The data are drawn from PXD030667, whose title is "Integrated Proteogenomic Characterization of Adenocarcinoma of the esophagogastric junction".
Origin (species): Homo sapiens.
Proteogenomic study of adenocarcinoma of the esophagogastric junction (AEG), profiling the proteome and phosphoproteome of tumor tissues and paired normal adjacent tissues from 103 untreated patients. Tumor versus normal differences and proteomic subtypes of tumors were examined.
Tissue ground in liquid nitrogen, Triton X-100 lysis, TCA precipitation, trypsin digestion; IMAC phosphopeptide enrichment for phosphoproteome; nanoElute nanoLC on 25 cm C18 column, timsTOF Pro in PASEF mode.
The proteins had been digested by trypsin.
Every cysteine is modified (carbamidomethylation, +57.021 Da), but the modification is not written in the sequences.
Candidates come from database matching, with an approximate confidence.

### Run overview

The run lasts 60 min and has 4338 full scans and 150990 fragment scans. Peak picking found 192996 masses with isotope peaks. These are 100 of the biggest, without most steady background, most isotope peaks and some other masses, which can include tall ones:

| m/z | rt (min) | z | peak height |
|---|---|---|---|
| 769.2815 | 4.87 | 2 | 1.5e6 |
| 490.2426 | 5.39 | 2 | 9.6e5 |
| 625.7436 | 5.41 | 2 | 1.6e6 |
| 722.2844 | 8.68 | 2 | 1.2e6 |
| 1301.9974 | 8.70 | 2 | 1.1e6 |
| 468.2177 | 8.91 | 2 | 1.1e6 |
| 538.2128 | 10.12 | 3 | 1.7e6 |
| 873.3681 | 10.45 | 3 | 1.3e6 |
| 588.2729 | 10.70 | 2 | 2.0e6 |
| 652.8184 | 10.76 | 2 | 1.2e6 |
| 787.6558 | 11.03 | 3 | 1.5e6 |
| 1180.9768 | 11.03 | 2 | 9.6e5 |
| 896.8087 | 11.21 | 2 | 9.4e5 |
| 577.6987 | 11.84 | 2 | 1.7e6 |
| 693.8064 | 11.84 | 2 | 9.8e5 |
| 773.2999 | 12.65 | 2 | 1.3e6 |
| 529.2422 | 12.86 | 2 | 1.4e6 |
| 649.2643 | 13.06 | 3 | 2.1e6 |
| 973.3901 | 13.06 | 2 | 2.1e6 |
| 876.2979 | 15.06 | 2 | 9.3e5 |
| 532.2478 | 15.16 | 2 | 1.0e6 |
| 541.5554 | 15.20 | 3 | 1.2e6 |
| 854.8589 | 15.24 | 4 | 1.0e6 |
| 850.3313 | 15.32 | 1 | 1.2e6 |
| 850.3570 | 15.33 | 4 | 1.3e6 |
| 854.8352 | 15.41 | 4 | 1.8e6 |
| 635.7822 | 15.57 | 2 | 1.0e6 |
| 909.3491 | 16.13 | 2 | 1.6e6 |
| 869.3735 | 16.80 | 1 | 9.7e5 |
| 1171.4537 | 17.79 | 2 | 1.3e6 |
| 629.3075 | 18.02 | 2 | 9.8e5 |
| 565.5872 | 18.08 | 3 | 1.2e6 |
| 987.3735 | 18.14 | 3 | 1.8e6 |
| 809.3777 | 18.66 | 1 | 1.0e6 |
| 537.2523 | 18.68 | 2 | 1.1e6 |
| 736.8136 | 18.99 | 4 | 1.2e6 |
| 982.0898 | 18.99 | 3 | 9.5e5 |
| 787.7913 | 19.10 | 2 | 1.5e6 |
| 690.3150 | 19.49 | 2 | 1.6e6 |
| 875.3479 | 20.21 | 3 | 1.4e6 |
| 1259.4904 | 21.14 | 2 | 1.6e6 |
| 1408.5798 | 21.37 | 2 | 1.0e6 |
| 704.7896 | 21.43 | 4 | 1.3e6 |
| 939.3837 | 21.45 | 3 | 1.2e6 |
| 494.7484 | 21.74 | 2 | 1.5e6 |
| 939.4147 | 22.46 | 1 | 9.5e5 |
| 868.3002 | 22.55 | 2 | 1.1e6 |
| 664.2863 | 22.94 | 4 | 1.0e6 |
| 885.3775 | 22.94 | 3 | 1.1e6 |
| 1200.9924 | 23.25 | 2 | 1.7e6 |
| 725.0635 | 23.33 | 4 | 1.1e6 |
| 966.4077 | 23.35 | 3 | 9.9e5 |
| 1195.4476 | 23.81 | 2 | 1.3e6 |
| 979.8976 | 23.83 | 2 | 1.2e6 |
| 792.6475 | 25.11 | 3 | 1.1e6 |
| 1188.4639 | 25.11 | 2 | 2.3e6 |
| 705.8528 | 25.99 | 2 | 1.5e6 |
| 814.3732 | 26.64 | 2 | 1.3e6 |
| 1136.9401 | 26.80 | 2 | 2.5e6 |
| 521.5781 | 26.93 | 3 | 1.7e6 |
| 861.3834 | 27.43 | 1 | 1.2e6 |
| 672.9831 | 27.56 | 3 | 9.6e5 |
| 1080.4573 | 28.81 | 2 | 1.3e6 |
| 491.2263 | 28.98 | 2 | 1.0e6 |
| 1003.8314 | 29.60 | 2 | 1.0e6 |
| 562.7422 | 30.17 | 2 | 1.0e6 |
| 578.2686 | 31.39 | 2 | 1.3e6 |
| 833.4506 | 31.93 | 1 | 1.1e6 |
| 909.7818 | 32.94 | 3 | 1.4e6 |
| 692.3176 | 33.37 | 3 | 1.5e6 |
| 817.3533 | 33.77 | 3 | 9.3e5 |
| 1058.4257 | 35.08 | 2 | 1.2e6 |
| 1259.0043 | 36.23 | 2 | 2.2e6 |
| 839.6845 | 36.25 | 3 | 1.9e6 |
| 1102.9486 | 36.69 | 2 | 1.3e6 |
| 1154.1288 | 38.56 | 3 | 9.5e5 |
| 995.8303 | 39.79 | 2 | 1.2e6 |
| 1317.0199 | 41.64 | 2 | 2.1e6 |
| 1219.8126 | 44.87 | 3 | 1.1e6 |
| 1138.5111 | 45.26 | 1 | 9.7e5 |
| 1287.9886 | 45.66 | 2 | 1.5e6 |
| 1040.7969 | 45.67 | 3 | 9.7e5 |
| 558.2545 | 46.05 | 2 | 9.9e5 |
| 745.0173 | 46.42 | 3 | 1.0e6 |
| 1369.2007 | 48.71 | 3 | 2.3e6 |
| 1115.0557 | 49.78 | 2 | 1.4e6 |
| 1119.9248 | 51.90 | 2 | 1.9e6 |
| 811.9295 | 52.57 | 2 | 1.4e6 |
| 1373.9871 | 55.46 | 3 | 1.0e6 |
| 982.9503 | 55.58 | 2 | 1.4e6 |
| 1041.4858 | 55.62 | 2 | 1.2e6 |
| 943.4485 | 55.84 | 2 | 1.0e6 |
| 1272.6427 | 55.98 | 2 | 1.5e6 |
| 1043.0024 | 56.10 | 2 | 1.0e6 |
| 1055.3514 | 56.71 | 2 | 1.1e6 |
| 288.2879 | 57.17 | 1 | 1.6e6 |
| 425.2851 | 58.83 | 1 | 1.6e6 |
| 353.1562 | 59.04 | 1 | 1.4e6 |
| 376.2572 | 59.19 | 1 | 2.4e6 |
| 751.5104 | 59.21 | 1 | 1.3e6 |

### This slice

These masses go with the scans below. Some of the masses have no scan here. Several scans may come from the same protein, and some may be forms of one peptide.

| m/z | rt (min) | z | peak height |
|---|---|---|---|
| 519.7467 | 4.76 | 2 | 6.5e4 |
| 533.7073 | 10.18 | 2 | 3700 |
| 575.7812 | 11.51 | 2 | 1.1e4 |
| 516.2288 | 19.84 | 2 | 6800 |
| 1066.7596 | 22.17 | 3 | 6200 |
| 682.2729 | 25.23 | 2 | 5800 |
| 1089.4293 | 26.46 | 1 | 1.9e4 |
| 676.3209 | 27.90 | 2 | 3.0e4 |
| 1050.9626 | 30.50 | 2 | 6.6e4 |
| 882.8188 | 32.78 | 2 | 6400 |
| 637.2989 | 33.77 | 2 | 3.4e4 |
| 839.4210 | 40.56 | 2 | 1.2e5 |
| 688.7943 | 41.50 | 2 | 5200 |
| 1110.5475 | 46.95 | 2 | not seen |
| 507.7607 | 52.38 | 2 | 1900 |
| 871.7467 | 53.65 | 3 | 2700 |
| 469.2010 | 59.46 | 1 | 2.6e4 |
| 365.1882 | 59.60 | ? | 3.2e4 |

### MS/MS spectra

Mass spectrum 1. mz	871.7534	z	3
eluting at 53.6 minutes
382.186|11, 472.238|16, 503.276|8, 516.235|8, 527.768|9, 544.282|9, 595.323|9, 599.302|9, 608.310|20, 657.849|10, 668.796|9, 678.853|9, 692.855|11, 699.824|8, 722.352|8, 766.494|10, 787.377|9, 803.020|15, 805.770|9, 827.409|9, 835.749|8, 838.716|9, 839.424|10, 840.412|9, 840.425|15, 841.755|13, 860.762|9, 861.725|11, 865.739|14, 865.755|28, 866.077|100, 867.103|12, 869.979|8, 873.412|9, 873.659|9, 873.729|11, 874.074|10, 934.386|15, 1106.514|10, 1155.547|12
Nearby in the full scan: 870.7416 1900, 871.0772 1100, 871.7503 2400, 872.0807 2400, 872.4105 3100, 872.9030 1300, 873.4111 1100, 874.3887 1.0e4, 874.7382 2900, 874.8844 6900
Peak annotations: 722.35 = y6+, 516.24 = y8++ +KT[+79.9663], 699.82 = y12++, 472.24 = b4+, 827.41 = b7+ +FAH, 544.28 = b9++ +FI, 608.31 = b10++ +Q, 599.30 = b10-H2O++, 865.76 = p-H2O+++, 866.08 = p-NH3+++
Candidate: QTELFAHFIQPAAQKT[+79.9663]PTS[+79.9663]PLK
Assignment confidence: medium
Alternatives: QTELFAHFIQPAAQKT[+79.9663]PT[+79.9663]SPLK, very low
Positional isomers that this scan does not fully resolve.
Protein: SWI/SNF-related matrix-associated actin-dependent regulator of chromatin subfamily A member 5 (SMARCA5, O60264)

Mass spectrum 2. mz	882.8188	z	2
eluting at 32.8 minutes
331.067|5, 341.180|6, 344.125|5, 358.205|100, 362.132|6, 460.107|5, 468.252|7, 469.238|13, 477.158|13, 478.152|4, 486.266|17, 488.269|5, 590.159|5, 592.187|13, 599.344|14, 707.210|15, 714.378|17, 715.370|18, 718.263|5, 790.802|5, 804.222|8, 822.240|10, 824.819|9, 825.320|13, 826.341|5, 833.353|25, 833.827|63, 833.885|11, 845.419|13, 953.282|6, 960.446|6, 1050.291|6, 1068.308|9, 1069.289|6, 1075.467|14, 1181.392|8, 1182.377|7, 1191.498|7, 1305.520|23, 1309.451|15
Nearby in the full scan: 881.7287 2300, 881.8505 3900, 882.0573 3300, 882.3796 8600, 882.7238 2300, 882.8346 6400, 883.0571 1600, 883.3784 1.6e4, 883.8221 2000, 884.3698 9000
Peak annotations: 358.21 = y3+ +PNK, 486.27 = y4+ +Q, 599.34 = y5+ +L, 714.38 = y6+ +D, 845.42 = y7+ +M, 960.45 = y8+ +D, 1075.47 = y9+ +D, 1305.52 = y11+ +DD, 331.07 = b2+ +S[+79.9663]Y, 460.11 = b3+ +E, 341.18 = y3-NH3+, 468.25 = y4-H2O+, 469.24 = y4-NH3+, 790.80 = y13-NH3++, 362.13 = b3-H3PO4+, 477.16 = b4-H3PO4+, 592.19 = b5-H3PO4+, 707.21 = b6-H3PO4+, 822.24 = b7-H3PO4+, 953.28 = b8-H3PO4+, 1068.31 = b9-H3PO4+, 1181.39 = b10-H3PO4+, 1309.45 = b11-H3PO4+, 833.83 = p-H3PO4++
Candidate: S[+79.9663]YEDDDDMDLQPNK
Assignment confidence: high
Protein: Mini-chromosome maintenance complex-binding protein (MCMBP, Q9BTE3)

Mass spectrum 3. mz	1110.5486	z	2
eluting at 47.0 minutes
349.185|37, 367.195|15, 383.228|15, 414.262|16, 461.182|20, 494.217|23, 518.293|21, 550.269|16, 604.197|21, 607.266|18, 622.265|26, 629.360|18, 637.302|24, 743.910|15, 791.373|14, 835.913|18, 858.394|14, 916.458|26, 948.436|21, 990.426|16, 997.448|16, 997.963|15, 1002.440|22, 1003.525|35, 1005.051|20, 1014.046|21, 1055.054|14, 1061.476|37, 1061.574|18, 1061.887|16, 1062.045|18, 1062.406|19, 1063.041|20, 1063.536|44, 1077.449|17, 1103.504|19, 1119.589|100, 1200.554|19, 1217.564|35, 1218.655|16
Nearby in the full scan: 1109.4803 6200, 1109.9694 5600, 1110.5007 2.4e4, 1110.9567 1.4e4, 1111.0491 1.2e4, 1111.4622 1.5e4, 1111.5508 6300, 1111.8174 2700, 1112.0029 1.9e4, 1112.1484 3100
Peak annotations: 607.27 = y5+, 948.44 = y8+ +NLN, 1217.56 = y11+ +PTA, 835.91 = y16++, 997.45 = y18++ +YC, 550.27 = b4+, 637.30 = b5+ +S, 791.37 = b7+ +PG, 1003.53 = b9+ +LV, 1002.44 = y9-NH3+, 1119.59 = y11-H3PO4+, 1200.55 = y11-NH3+, 1218.66 = y12-H3PO4+
Candidate: IIYCSPGLVPTANLNHS[+79.9663]VGK
Assignment confidence: fairly high
Protein: GATOR2 complex protein WDR24 (WDR24, Q96S15)

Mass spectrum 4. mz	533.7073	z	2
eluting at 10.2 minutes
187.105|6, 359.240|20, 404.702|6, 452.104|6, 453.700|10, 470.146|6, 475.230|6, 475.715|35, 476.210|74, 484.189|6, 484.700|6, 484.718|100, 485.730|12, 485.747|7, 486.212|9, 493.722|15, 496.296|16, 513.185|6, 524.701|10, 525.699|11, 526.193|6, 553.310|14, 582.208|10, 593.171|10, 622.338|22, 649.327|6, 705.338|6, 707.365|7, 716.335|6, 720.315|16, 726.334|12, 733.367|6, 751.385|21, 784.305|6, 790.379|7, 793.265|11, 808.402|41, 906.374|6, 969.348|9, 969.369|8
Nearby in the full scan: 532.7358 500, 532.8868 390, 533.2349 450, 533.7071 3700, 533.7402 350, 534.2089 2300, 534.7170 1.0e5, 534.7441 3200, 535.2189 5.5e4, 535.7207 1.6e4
Peak annotations: 359.24 = y3+ +LAR, 496.30 = y4+ +H, 553.31 = y5+ +G, 720.32 = y6+ +S[+79.9663], 906.37 = y8+ +GE, 453.70 = y8++, 622.34 = y6-H3PO4+, 751.39 = y7-H3PO4+, 808.40 = y8-H3PO4+, 404.70 = y8-H3PO4++, 484.72 = p-H3PO4++, 524.70 = p-H2O++
Candidate: CGES[+79.9663]GHLAR
Assignment confidence: high
Protein: CCHC-type zinc finger nucleic acid binding protein (CNBP, P62633)

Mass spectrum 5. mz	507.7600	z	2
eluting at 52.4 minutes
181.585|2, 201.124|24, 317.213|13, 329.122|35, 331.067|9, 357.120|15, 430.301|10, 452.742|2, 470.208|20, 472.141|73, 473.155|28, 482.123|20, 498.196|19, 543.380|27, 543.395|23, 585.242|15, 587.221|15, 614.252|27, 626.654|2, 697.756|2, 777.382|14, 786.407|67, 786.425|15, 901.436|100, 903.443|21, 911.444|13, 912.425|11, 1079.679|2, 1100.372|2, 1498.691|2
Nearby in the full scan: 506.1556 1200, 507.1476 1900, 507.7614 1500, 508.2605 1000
Peak annotations: 317.21 = y3+ +GLK, 430.30 = y4+ +L, 543.38 = y5+ +I, 786.41 = y6+ +Y[+79.9663], 901.44 = y7+ +D, 472.14 = b3+ +LDY[+79.9663], 201.12 = a2+, 329.12 = int(Y[+79.9663]I-CO), 357.12 = int(Y[+79.9663]I)
Candidate: LDY[+79.9663]ILGLK
Assignment confidence: high
Protein: Small ribosomal subunit protein uS4 (RPS9, P46781)

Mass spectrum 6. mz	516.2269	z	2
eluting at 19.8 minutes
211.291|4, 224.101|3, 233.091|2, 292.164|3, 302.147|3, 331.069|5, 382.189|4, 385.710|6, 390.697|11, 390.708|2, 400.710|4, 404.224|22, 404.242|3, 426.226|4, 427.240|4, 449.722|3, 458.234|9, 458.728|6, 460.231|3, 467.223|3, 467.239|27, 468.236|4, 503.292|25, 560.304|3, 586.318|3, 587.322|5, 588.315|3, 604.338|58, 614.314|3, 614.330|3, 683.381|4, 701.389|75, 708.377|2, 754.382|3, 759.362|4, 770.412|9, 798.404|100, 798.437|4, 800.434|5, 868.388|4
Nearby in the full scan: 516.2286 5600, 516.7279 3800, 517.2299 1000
Peak annotations: 404.22 = y3+ +QTR, 503.29 = y4+ +V, 604.34 = y5+ +T, 701.39 = y6+ +P, 868.39 = y7+ +S[+79.9663], 331.07 = b2+ +YS[+79.9663], 683.38 = y6-H2O+, 770.41 = y7-H3PO4+, 385.71 = y7-H3PO4++, 233.09 = b2-H3PO4+, 759.36 = b7-H3PO4+, 467.24 = p-H3PO4++
Candidate: YS[+79.9663]PTVQTR
Assignment confidence: high
Protein: Periplakin (PPL, O60437)

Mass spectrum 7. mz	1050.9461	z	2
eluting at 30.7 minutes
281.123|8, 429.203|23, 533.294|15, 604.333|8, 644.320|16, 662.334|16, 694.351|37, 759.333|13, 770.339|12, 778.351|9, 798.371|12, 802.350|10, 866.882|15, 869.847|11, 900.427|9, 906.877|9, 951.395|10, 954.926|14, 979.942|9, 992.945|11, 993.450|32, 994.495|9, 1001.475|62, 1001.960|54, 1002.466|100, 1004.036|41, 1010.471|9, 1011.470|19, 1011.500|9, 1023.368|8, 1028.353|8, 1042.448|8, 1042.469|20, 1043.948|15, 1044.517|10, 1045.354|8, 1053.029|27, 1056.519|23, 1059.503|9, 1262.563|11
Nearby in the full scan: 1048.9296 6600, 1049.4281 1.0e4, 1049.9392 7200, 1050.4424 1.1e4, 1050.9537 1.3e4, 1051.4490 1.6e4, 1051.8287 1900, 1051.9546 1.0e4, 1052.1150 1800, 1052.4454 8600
Peak annotations: 533.29 = y4+, 662.33 = y5+ +E, 1262.56 = y10+, 429.20 = b4+, 644.32 = y5-H2O+, 1001.48 = p-H3PO4++
Candidate: IDEAES[+79.9663]LNDEELEEKEK as its M+1 isotope
Assignment confidence: medium
Protein: SWI/SNF-related matrix-associated actin-dependent regulator of chromatin subfamily A member 5 (SMARCA5, O60264), if the peptide is right

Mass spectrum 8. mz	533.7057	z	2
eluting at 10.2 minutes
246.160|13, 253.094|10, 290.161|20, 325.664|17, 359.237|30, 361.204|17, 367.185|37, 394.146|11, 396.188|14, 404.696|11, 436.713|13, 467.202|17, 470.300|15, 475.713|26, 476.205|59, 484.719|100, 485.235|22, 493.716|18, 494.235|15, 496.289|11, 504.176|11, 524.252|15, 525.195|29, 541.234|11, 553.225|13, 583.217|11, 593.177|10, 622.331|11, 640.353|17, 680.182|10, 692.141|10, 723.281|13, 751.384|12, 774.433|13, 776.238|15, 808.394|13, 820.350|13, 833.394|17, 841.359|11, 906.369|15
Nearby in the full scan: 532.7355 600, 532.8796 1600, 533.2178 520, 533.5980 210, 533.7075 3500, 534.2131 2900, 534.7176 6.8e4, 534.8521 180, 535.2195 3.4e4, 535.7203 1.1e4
Same precursor as scan 4 and at about the same time. The peaks in common include scan 4's y3+, y4+ and y8+.
Peak annotations: 246.16 = y2+ +AR, 359.24 = y3+ +L, 496.29 = y4+ +H, 906.37 = y8+, 622.33 = y6-H3PO4+, 751.38 = y7-H3PO4+, 808.39 = y8-H3PO4+, 723.28 = b7-H3PO4+, 484.72 = p-H3PO4++, 525.20 = p-NH3++
Candidate: CGES[+79.9663]GHLAR
Assignment confidence: high
Protein: CCHC-type zinc finger nucleic acid binding protein (CNBP, P62633)

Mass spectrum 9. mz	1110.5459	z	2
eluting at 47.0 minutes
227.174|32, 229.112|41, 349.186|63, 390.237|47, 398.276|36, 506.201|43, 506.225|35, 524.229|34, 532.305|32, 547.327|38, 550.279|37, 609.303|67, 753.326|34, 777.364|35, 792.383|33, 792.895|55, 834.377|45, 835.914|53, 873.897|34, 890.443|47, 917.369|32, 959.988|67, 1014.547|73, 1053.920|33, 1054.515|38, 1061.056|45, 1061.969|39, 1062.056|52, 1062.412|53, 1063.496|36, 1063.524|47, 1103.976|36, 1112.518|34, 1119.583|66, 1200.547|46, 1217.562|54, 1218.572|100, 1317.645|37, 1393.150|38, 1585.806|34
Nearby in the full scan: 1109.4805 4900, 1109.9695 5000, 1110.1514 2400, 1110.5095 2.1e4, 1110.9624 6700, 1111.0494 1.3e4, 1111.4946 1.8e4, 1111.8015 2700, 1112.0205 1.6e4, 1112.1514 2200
Peak annotations: 834.38 = y7+, 1217.56 = y11+, 835.91 = y16++, 227.17 = b2+ +II, 390.24 = b3+ +Y, 1119.58 = y11-H3PO4+, 1200.55 = y11-NH3+, 959.99 = b18-H3PO4++
Candidate: IIYCSPGLVPTANLNHS[+79.9663]VGK
Assignment confidence: fairly high
Protein: GATOR2 complex protein WDR24 (WDR24, Q96S15)

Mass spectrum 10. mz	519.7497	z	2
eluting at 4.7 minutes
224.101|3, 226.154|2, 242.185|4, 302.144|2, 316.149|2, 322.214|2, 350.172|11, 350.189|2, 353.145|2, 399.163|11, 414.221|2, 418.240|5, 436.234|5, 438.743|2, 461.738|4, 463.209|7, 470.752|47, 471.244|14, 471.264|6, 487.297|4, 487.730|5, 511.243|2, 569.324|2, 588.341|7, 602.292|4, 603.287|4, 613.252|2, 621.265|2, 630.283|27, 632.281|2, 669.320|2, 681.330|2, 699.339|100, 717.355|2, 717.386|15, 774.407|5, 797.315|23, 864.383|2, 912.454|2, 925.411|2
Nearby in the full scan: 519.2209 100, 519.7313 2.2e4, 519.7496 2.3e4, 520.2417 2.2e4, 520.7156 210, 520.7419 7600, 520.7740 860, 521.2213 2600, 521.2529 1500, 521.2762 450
Peak annotations: 418.24 = y3+ +KDR, 797.32 = y6+ +PS[+79.9663]D, 399.16 = y6++, 925.41 = y7+ +K, 463.21 = y7++, 242.19 = b2+ +LK, 621.27 = b5+ +PS[+79.9663]D, 864.38 = b7+ +KD, 602.29 = y5-H3PO4+, 699.34 = y6-H3PO4+, 350.17 = y6-H3PO4++, 414.22 = y7-H3PO4++, 322.21 = b3-NH3+, 226.15 = int(KP)
Candidate: LKPS[+79.9663]DKDR
Assignment confidence: high
Protein: Protein kinase C alpha type (PRKCA, P17252)

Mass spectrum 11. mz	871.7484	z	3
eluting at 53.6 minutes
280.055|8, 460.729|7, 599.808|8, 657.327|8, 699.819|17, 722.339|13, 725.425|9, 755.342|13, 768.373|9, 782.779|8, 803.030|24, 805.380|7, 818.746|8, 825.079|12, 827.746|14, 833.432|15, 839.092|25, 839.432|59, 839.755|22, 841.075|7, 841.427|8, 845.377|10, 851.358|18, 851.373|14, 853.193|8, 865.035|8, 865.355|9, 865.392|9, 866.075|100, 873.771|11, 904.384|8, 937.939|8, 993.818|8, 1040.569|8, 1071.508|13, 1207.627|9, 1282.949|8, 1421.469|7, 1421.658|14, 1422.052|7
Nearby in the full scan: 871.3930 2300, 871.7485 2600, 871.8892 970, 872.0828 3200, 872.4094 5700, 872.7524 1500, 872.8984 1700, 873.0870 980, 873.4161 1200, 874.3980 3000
Peak annotations: 722.34 = y6+, 699.82 = y12++, 1071.51 = y18++, 805.38 = y7-H3PO4+, 755.34 = y13-NH3++, 599.81 = b10-NH3++, 937.94 = b16-NH3++, 839.09 = p-H3PO4+++, 866.08 = p-NH3+++, 839.43 = p-H3PO4+++ isotope
Candidate: QTELFAHFIQPAAQKT[+79.9663]PTS[+79.9663]PLK
Assignment confidence: low
Alternatives: QTELFAHFIQPAAQKT[+79.9663]PT[+79.9663]SPLK, very low
Positional isomers that this scan does not fully resolve.
Protein: SWI/SNF-related matrix-associated actin-dependent regulator of chromatin subfamily A member 5 (SMARCA5, O60264), if the peptide is right

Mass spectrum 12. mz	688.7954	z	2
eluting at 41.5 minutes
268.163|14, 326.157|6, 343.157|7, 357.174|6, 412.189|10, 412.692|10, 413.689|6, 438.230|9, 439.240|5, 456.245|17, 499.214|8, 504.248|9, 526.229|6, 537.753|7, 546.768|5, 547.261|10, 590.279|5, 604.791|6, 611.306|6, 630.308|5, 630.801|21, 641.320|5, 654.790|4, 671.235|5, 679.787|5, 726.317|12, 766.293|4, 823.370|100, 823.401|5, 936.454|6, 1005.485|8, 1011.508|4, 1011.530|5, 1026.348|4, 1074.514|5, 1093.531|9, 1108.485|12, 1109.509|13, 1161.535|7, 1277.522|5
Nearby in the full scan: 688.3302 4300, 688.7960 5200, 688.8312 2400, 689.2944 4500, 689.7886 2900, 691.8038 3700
Peak annotations: 726.32 = y5+, 823.37 = y6+ +P, 412.19 = y6++, 936.45 = y7+ +L, 1277.52 = y10+ +SSS[+79.9663], 766.29 = b7+, 1005.49 = y8-H3PO4+, 546.77 = y9-H3PO4++, 590.28 = y10-H3PO4++, 343.16 = b4-H3PO4+, 456.25 = b5-H3PO4+, 679.79 = p-H2O++, 412.69 = y6++ isotope
Candidate: VSSS[+79.9663]LPDICYR
Assignment confidence: medium
Alternatives: VSS[+79.9663]SLPDICYR, very low; VS[+79.9663]SSLPDICYR, very low
Positional isomers that this scan does not fully resolve.
Protein: CCHC-type zinc finger nucleic acid binding protein (CNBP, P62633)

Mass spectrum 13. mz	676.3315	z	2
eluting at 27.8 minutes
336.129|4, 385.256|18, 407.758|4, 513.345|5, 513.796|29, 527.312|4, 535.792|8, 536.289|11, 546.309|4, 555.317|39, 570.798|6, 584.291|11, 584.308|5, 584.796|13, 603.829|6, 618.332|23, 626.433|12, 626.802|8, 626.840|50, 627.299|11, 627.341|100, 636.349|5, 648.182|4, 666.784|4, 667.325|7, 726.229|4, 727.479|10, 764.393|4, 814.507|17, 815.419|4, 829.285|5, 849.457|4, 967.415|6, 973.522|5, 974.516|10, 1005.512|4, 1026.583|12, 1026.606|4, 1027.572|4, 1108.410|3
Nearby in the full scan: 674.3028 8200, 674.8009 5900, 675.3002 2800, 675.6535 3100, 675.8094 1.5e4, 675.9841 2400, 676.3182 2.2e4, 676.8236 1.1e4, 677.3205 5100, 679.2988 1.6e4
Peak annotations: 385.26 = y3+ +PLR, 513.35 = y4+ +K, 626.43 = y5+ +L, 727.48 = y6+ +T, 814.51 = y7+ +S, 407.76 = y7++, 1026.58 = y9+ +PD, 513.80 = y9++, 726.23 = b7+, 967.42 = b9+ +LK, 555.32 = y10-H3PO4++, 627.34 = p-H3PO4++, 667.33 = p-H2O++
Candidate: GST[+79.9663]PDSTLKPLR
Assignment confidence: fairly high
Protein: Zinc finger protein 423 (ZNF423, Q2M1K9)

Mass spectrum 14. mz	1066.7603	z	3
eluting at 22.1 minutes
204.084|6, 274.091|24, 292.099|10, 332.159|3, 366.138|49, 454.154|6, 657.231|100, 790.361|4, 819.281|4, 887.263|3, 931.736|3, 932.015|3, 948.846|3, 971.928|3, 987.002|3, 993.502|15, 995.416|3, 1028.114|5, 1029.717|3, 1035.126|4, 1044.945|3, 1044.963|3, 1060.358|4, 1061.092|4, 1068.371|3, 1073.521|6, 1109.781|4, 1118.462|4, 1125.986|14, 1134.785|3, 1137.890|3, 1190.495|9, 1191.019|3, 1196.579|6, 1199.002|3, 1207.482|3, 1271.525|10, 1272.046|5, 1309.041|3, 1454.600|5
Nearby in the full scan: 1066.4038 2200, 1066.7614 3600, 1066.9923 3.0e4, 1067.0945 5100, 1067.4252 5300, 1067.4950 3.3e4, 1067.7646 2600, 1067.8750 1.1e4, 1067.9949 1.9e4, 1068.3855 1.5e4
Peak annotations: none
Candidate: none found

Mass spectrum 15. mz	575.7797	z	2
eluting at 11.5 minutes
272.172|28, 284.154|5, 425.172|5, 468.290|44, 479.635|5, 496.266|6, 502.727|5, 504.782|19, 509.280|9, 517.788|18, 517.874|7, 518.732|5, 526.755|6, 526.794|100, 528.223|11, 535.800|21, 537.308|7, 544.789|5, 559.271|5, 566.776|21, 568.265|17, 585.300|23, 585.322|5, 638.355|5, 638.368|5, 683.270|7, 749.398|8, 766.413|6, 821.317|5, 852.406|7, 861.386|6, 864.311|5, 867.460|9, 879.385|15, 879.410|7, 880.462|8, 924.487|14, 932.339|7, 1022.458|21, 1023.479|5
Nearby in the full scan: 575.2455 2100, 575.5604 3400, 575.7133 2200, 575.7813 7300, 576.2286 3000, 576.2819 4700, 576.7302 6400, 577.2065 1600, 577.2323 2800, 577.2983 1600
Peak annotations: 272.17 = y2+ +PR, 468.29 = y4+ +PV, 1022.46 = y9+, 683.27 = b6+, 879.39 = b8+ +PV, 537.31 = y5-H3PO4+, 638.36 = y6-H3PO4+, 766.41 = y7-H3PO4+, 867.46 = y8-H3PO4+, 924.49 = y9-H3PO4+, 502.73 = y9-H2O++, 585.30 = b6-H3PO4+, 861.39 = b8-H2O+, 526.79 = p-H3PO4++, 566.78 = p-H2O++
Candidate: KGTQTS[+79.9663]PVPR
Assignment confidence: high
Protein: Zinc finger protein 423 (ZNF423, Q2M1K9)

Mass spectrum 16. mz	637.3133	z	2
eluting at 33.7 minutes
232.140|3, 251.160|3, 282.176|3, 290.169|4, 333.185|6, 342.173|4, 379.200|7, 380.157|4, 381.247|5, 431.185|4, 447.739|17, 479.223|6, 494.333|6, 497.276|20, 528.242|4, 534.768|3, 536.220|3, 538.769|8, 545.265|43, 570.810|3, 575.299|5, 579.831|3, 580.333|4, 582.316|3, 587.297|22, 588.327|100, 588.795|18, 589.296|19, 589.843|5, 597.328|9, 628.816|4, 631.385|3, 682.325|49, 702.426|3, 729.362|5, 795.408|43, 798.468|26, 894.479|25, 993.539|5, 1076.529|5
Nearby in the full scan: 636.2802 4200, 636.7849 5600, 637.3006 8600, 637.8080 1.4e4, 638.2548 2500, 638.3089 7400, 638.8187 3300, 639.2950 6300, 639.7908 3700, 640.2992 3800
Peak annotations: 232.14 = y2+ +GR, 333.19 = y3+ +T, 545.27 = y5+ +PD, 682.33 = y6+ +H, 795.41 = y7+ +I, 894.48 = y8+ +V, 447.74 = y8++, 993.54 = y9+ +V, 497.28 = y9++, 380.16 = b3+ +S[+79.9663]IV, 479.22 = b4+ +V, 729.36 = b6+ +IH, 431.19 = y4-NH3+, 528.24 = y5-NH3+, 282.18 = b3-H3PO4+, 381.25 = b4-H3PO4+, 494.33 = b5-H3PO4+, 631.39 = b6-H3PO4+, 588.33 = p-H3PO4++, 628.82 = p-NH3++
Candidate: S[+79.9663]IVVIHPDTGR
Assignment confidence: high
Protein: Periplakin (PPL, O60437)

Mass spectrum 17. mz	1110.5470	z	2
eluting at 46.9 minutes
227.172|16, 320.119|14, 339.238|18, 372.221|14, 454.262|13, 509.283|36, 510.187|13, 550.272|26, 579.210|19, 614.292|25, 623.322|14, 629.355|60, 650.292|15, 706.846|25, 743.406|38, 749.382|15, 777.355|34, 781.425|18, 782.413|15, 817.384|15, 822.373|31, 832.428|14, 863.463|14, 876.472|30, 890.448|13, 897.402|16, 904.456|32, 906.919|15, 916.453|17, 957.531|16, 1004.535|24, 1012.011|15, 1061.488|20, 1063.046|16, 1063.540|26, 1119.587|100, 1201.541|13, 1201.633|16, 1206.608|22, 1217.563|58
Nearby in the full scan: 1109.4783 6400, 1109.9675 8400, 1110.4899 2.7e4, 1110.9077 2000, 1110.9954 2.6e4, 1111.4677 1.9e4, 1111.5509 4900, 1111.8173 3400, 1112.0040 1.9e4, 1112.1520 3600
Peak annotations: 1217.56 = y11+, 227.17 = b2+ +II, 550.27 = b4+ +YC, 904.46 = b8+, 1201.63 = b11+ +VPT, 372.22 = y4-H3PO4+, 509.28 = y5-H3PO4+, 623.32 = y6-H3PO4+, 1119.59 = y11-H3PO4+, 706.85 = y13-NH3++, 743.41 = y15-H3PO4++, 906.92 = y17-H2O++
Candidate: IIYCSPGLVPTANLNHS[+79.9663]VGK
Assignment confidence: fairly high
Protein: GATOR2 complex protein WDR24 (WDR24, Q96S15)

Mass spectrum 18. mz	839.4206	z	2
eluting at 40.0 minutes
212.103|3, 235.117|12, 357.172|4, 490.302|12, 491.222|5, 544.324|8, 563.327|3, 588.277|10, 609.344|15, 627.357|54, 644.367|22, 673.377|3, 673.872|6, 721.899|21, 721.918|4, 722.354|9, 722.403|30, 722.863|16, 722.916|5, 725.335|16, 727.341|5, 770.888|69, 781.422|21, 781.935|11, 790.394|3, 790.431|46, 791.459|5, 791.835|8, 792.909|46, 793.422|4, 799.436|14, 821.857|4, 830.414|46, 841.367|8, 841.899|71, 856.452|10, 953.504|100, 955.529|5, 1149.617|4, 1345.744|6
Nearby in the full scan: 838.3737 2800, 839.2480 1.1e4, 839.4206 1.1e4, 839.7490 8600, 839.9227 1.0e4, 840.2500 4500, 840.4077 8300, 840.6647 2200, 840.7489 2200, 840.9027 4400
Peak annotations: 644.37 = y5+, 856.45 = y7+ +PD, 953.50 = y8+ +P, 722.35 = y12++, 770.89 = y13++ +P, 235.12 = b2+ +HP, 544.32 = b5+ +PVL, 725.34 = b6+ +T[+79.9663], 1149.62 = y10-H3PO4+, 1345.74 = y12-H3PO4+, 673.38 = y12-H3PO4++, 721.90 = y13-H3PO4++, 627.36 = b6-H3PO4+, 790.43 = p-H3PO4++, 830.41 = p-H2O++, 491.22 = int(PVLT[+79.9663]), 588.28 = int(PPVLT[+79.9663]), 722.40 = y13-H3PO4++ isotope
Candidate: HPPVLT[+79.9663]PPDQEVIR
Assignment confidence: high
Protein: a variant or close relative of Protein kinase C alpha type (PRKCA, P17252)

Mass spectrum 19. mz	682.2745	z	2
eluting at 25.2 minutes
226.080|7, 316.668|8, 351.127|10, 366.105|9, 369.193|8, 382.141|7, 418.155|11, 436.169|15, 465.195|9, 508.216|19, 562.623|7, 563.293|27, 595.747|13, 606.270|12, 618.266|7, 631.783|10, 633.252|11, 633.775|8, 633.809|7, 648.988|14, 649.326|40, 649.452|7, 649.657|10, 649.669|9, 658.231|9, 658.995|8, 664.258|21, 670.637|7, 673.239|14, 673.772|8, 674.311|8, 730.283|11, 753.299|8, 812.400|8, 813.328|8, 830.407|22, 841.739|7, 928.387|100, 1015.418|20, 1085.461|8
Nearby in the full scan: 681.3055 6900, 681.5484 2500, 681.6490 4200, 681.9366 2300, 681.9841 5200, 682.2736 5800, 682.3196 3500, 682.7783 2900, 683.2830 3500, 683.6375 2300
Peak annotations: 563.29 = y5+, 730.28 = y6+ +S[+79.9663], 928.39 = y8+ +PT, 1015.42 = y9+ +S, 508.22 = y9++, 436.17 = b5+, 813.33 = y7-H2O+, 830.41 = y8-H3PO4+, 418.16 = b5-H2O+, 673.77 = p-NH3++, 366.11 = int(PTS[+79.9663])
Candidate: SSSSSPTS[+79.9663]PGSFR
Assignment confidence: fairly high
Protein: Serine/threonine-protein kinase DCLK2 (DCLK2, Q8N568)

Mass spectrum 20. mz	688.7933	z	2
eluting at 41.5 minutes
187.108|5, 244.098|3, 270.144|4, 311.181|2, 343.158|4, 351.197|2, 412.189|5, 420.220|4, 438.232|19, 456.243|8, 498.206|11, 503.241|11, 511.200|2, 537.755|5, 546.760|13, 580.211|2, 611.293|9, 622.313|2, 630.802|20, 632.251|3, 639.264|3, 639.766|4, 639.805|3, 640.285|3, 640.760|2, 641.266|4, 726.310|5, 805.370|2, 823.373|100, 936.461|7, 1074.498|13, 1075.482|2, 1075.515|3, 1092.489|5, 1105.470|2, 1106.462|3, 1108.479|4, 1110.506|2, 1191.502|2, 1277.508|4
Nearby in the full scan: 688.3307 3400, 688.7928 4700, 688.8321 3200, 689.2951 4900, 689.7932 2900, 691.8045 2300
Peak annotations: 498.21 = y3+ +CYR, 611.29 = y4+ +I, 726.31 = y5+ +D, 823.37 = y6+ +P, 412.19 = y6++, 936.46 = y7+ +L, 1277.51 = y10+ +SSS[+79.9663], 639.26 = y10++, 187.11 = b2+ +VS, 805.37 = y6-H2O+, 503.24 = y8-H3PO4++, 1092.49 = y9-H3PO4+, 546.76 = y9-H3PO4++, 343.16 = b4-H3PO4+, 456.24 = b5-H3PO4+, 639.81 = p-H3PO4++, 639.77 = y10++ isotope
Candidate: VSSS[+79.9663]LPDICYR
Assignment confidence: fairly high
Alternatives: VSS[+79.9663]SLPDICYR, very low
Positional isomers that this scan does not fully resolve.
Protein: CCHC-type zinc finger nucleic acid binding protein (CNBP, P62633)

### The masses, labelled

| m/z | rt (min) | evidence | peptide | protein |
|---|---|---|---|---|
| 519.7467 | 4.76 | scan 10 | LKPS[+79.9663]DKDR | PRKCA |
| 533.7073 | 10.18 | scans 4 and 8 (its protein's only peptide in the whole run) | CGES[+79.9663]GHLAR | CNBP (rests on one peptide) |
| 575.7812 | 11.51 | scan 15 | KGTQTS[+79.9663]PVPR | ZNF423 |
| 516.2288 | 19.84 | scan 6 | YS[+79.9663]PTVQTR | PPL |
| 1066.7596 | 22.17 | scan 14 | unassigned | - |
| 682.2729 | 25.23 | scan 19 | SSSSSPTS[+79.9663]PGSFR | DCLK2 |
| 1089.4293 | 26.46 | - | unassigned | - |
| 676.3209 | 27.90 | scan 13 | GST[+79.9663]PDSTLKPLR | ZNF423 |
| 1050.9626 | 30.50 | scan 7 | IDEAES[+79.9663]LNDEELEEKEK as its M+1 isotope (uncertain) | SMARCA5, if the peptide is right |
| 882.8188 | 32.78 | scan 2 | S[+79.9663]YEDDDDMDLQPNK | MCMBP |
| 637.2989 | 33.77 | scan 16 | S[+79.9663]IVVIHPDTGR | PPL |
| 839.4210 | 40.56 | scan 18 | HPPVLT[+79.9663]PPDQEVIR | a variant or close relative of PRKCA |
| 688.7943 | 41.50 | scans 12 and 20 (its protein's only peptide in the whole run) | VSSS[+79.9663]LPDICYR (site uncertain) | CNBP (rests on one peptide) |
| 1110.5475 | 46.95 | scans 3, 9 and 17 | IIYCSPGLVPTANLNHS[+79.9663]VGK | WDR24 |
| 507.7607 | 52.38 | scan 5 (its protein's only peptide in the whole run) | LDY[+79.9663]ILGLK | RPS9 (rests on one peptide) |
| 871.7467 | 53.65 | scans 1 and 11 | QTELFAHFIQPAAQKT[+79.9663]PTS[+79.9663]PLK (site uncertain) | SMARCA5 |
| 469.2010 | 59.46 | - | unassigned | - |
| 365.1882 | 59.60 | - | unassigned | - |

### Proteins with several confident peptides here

- Scans 4, 8, 12 and 20: 2 peptides of CCHC-type zinc finger nucleic acid binding protein (CNBP, P62633). These scans cover residues 46-56 and 161-169 of its 177 residues.
- Scans 6 and 16: 2 peptides of Periplakin (PPL, O60437). These scans cover residues 13-20 and 1657-1667 of its 1756 residues.
- Scans 10 and 18: 2 peptides of Protein kinase C alpha type (PRKCA, P17252) or of its close relatives.
- Scans 13 and 15: 2 peptides of Zinc finger protein 423 (ZNF423, Q2M1K9). These scans cover residues 381-392 and 1155-1164 of its 1284 residues.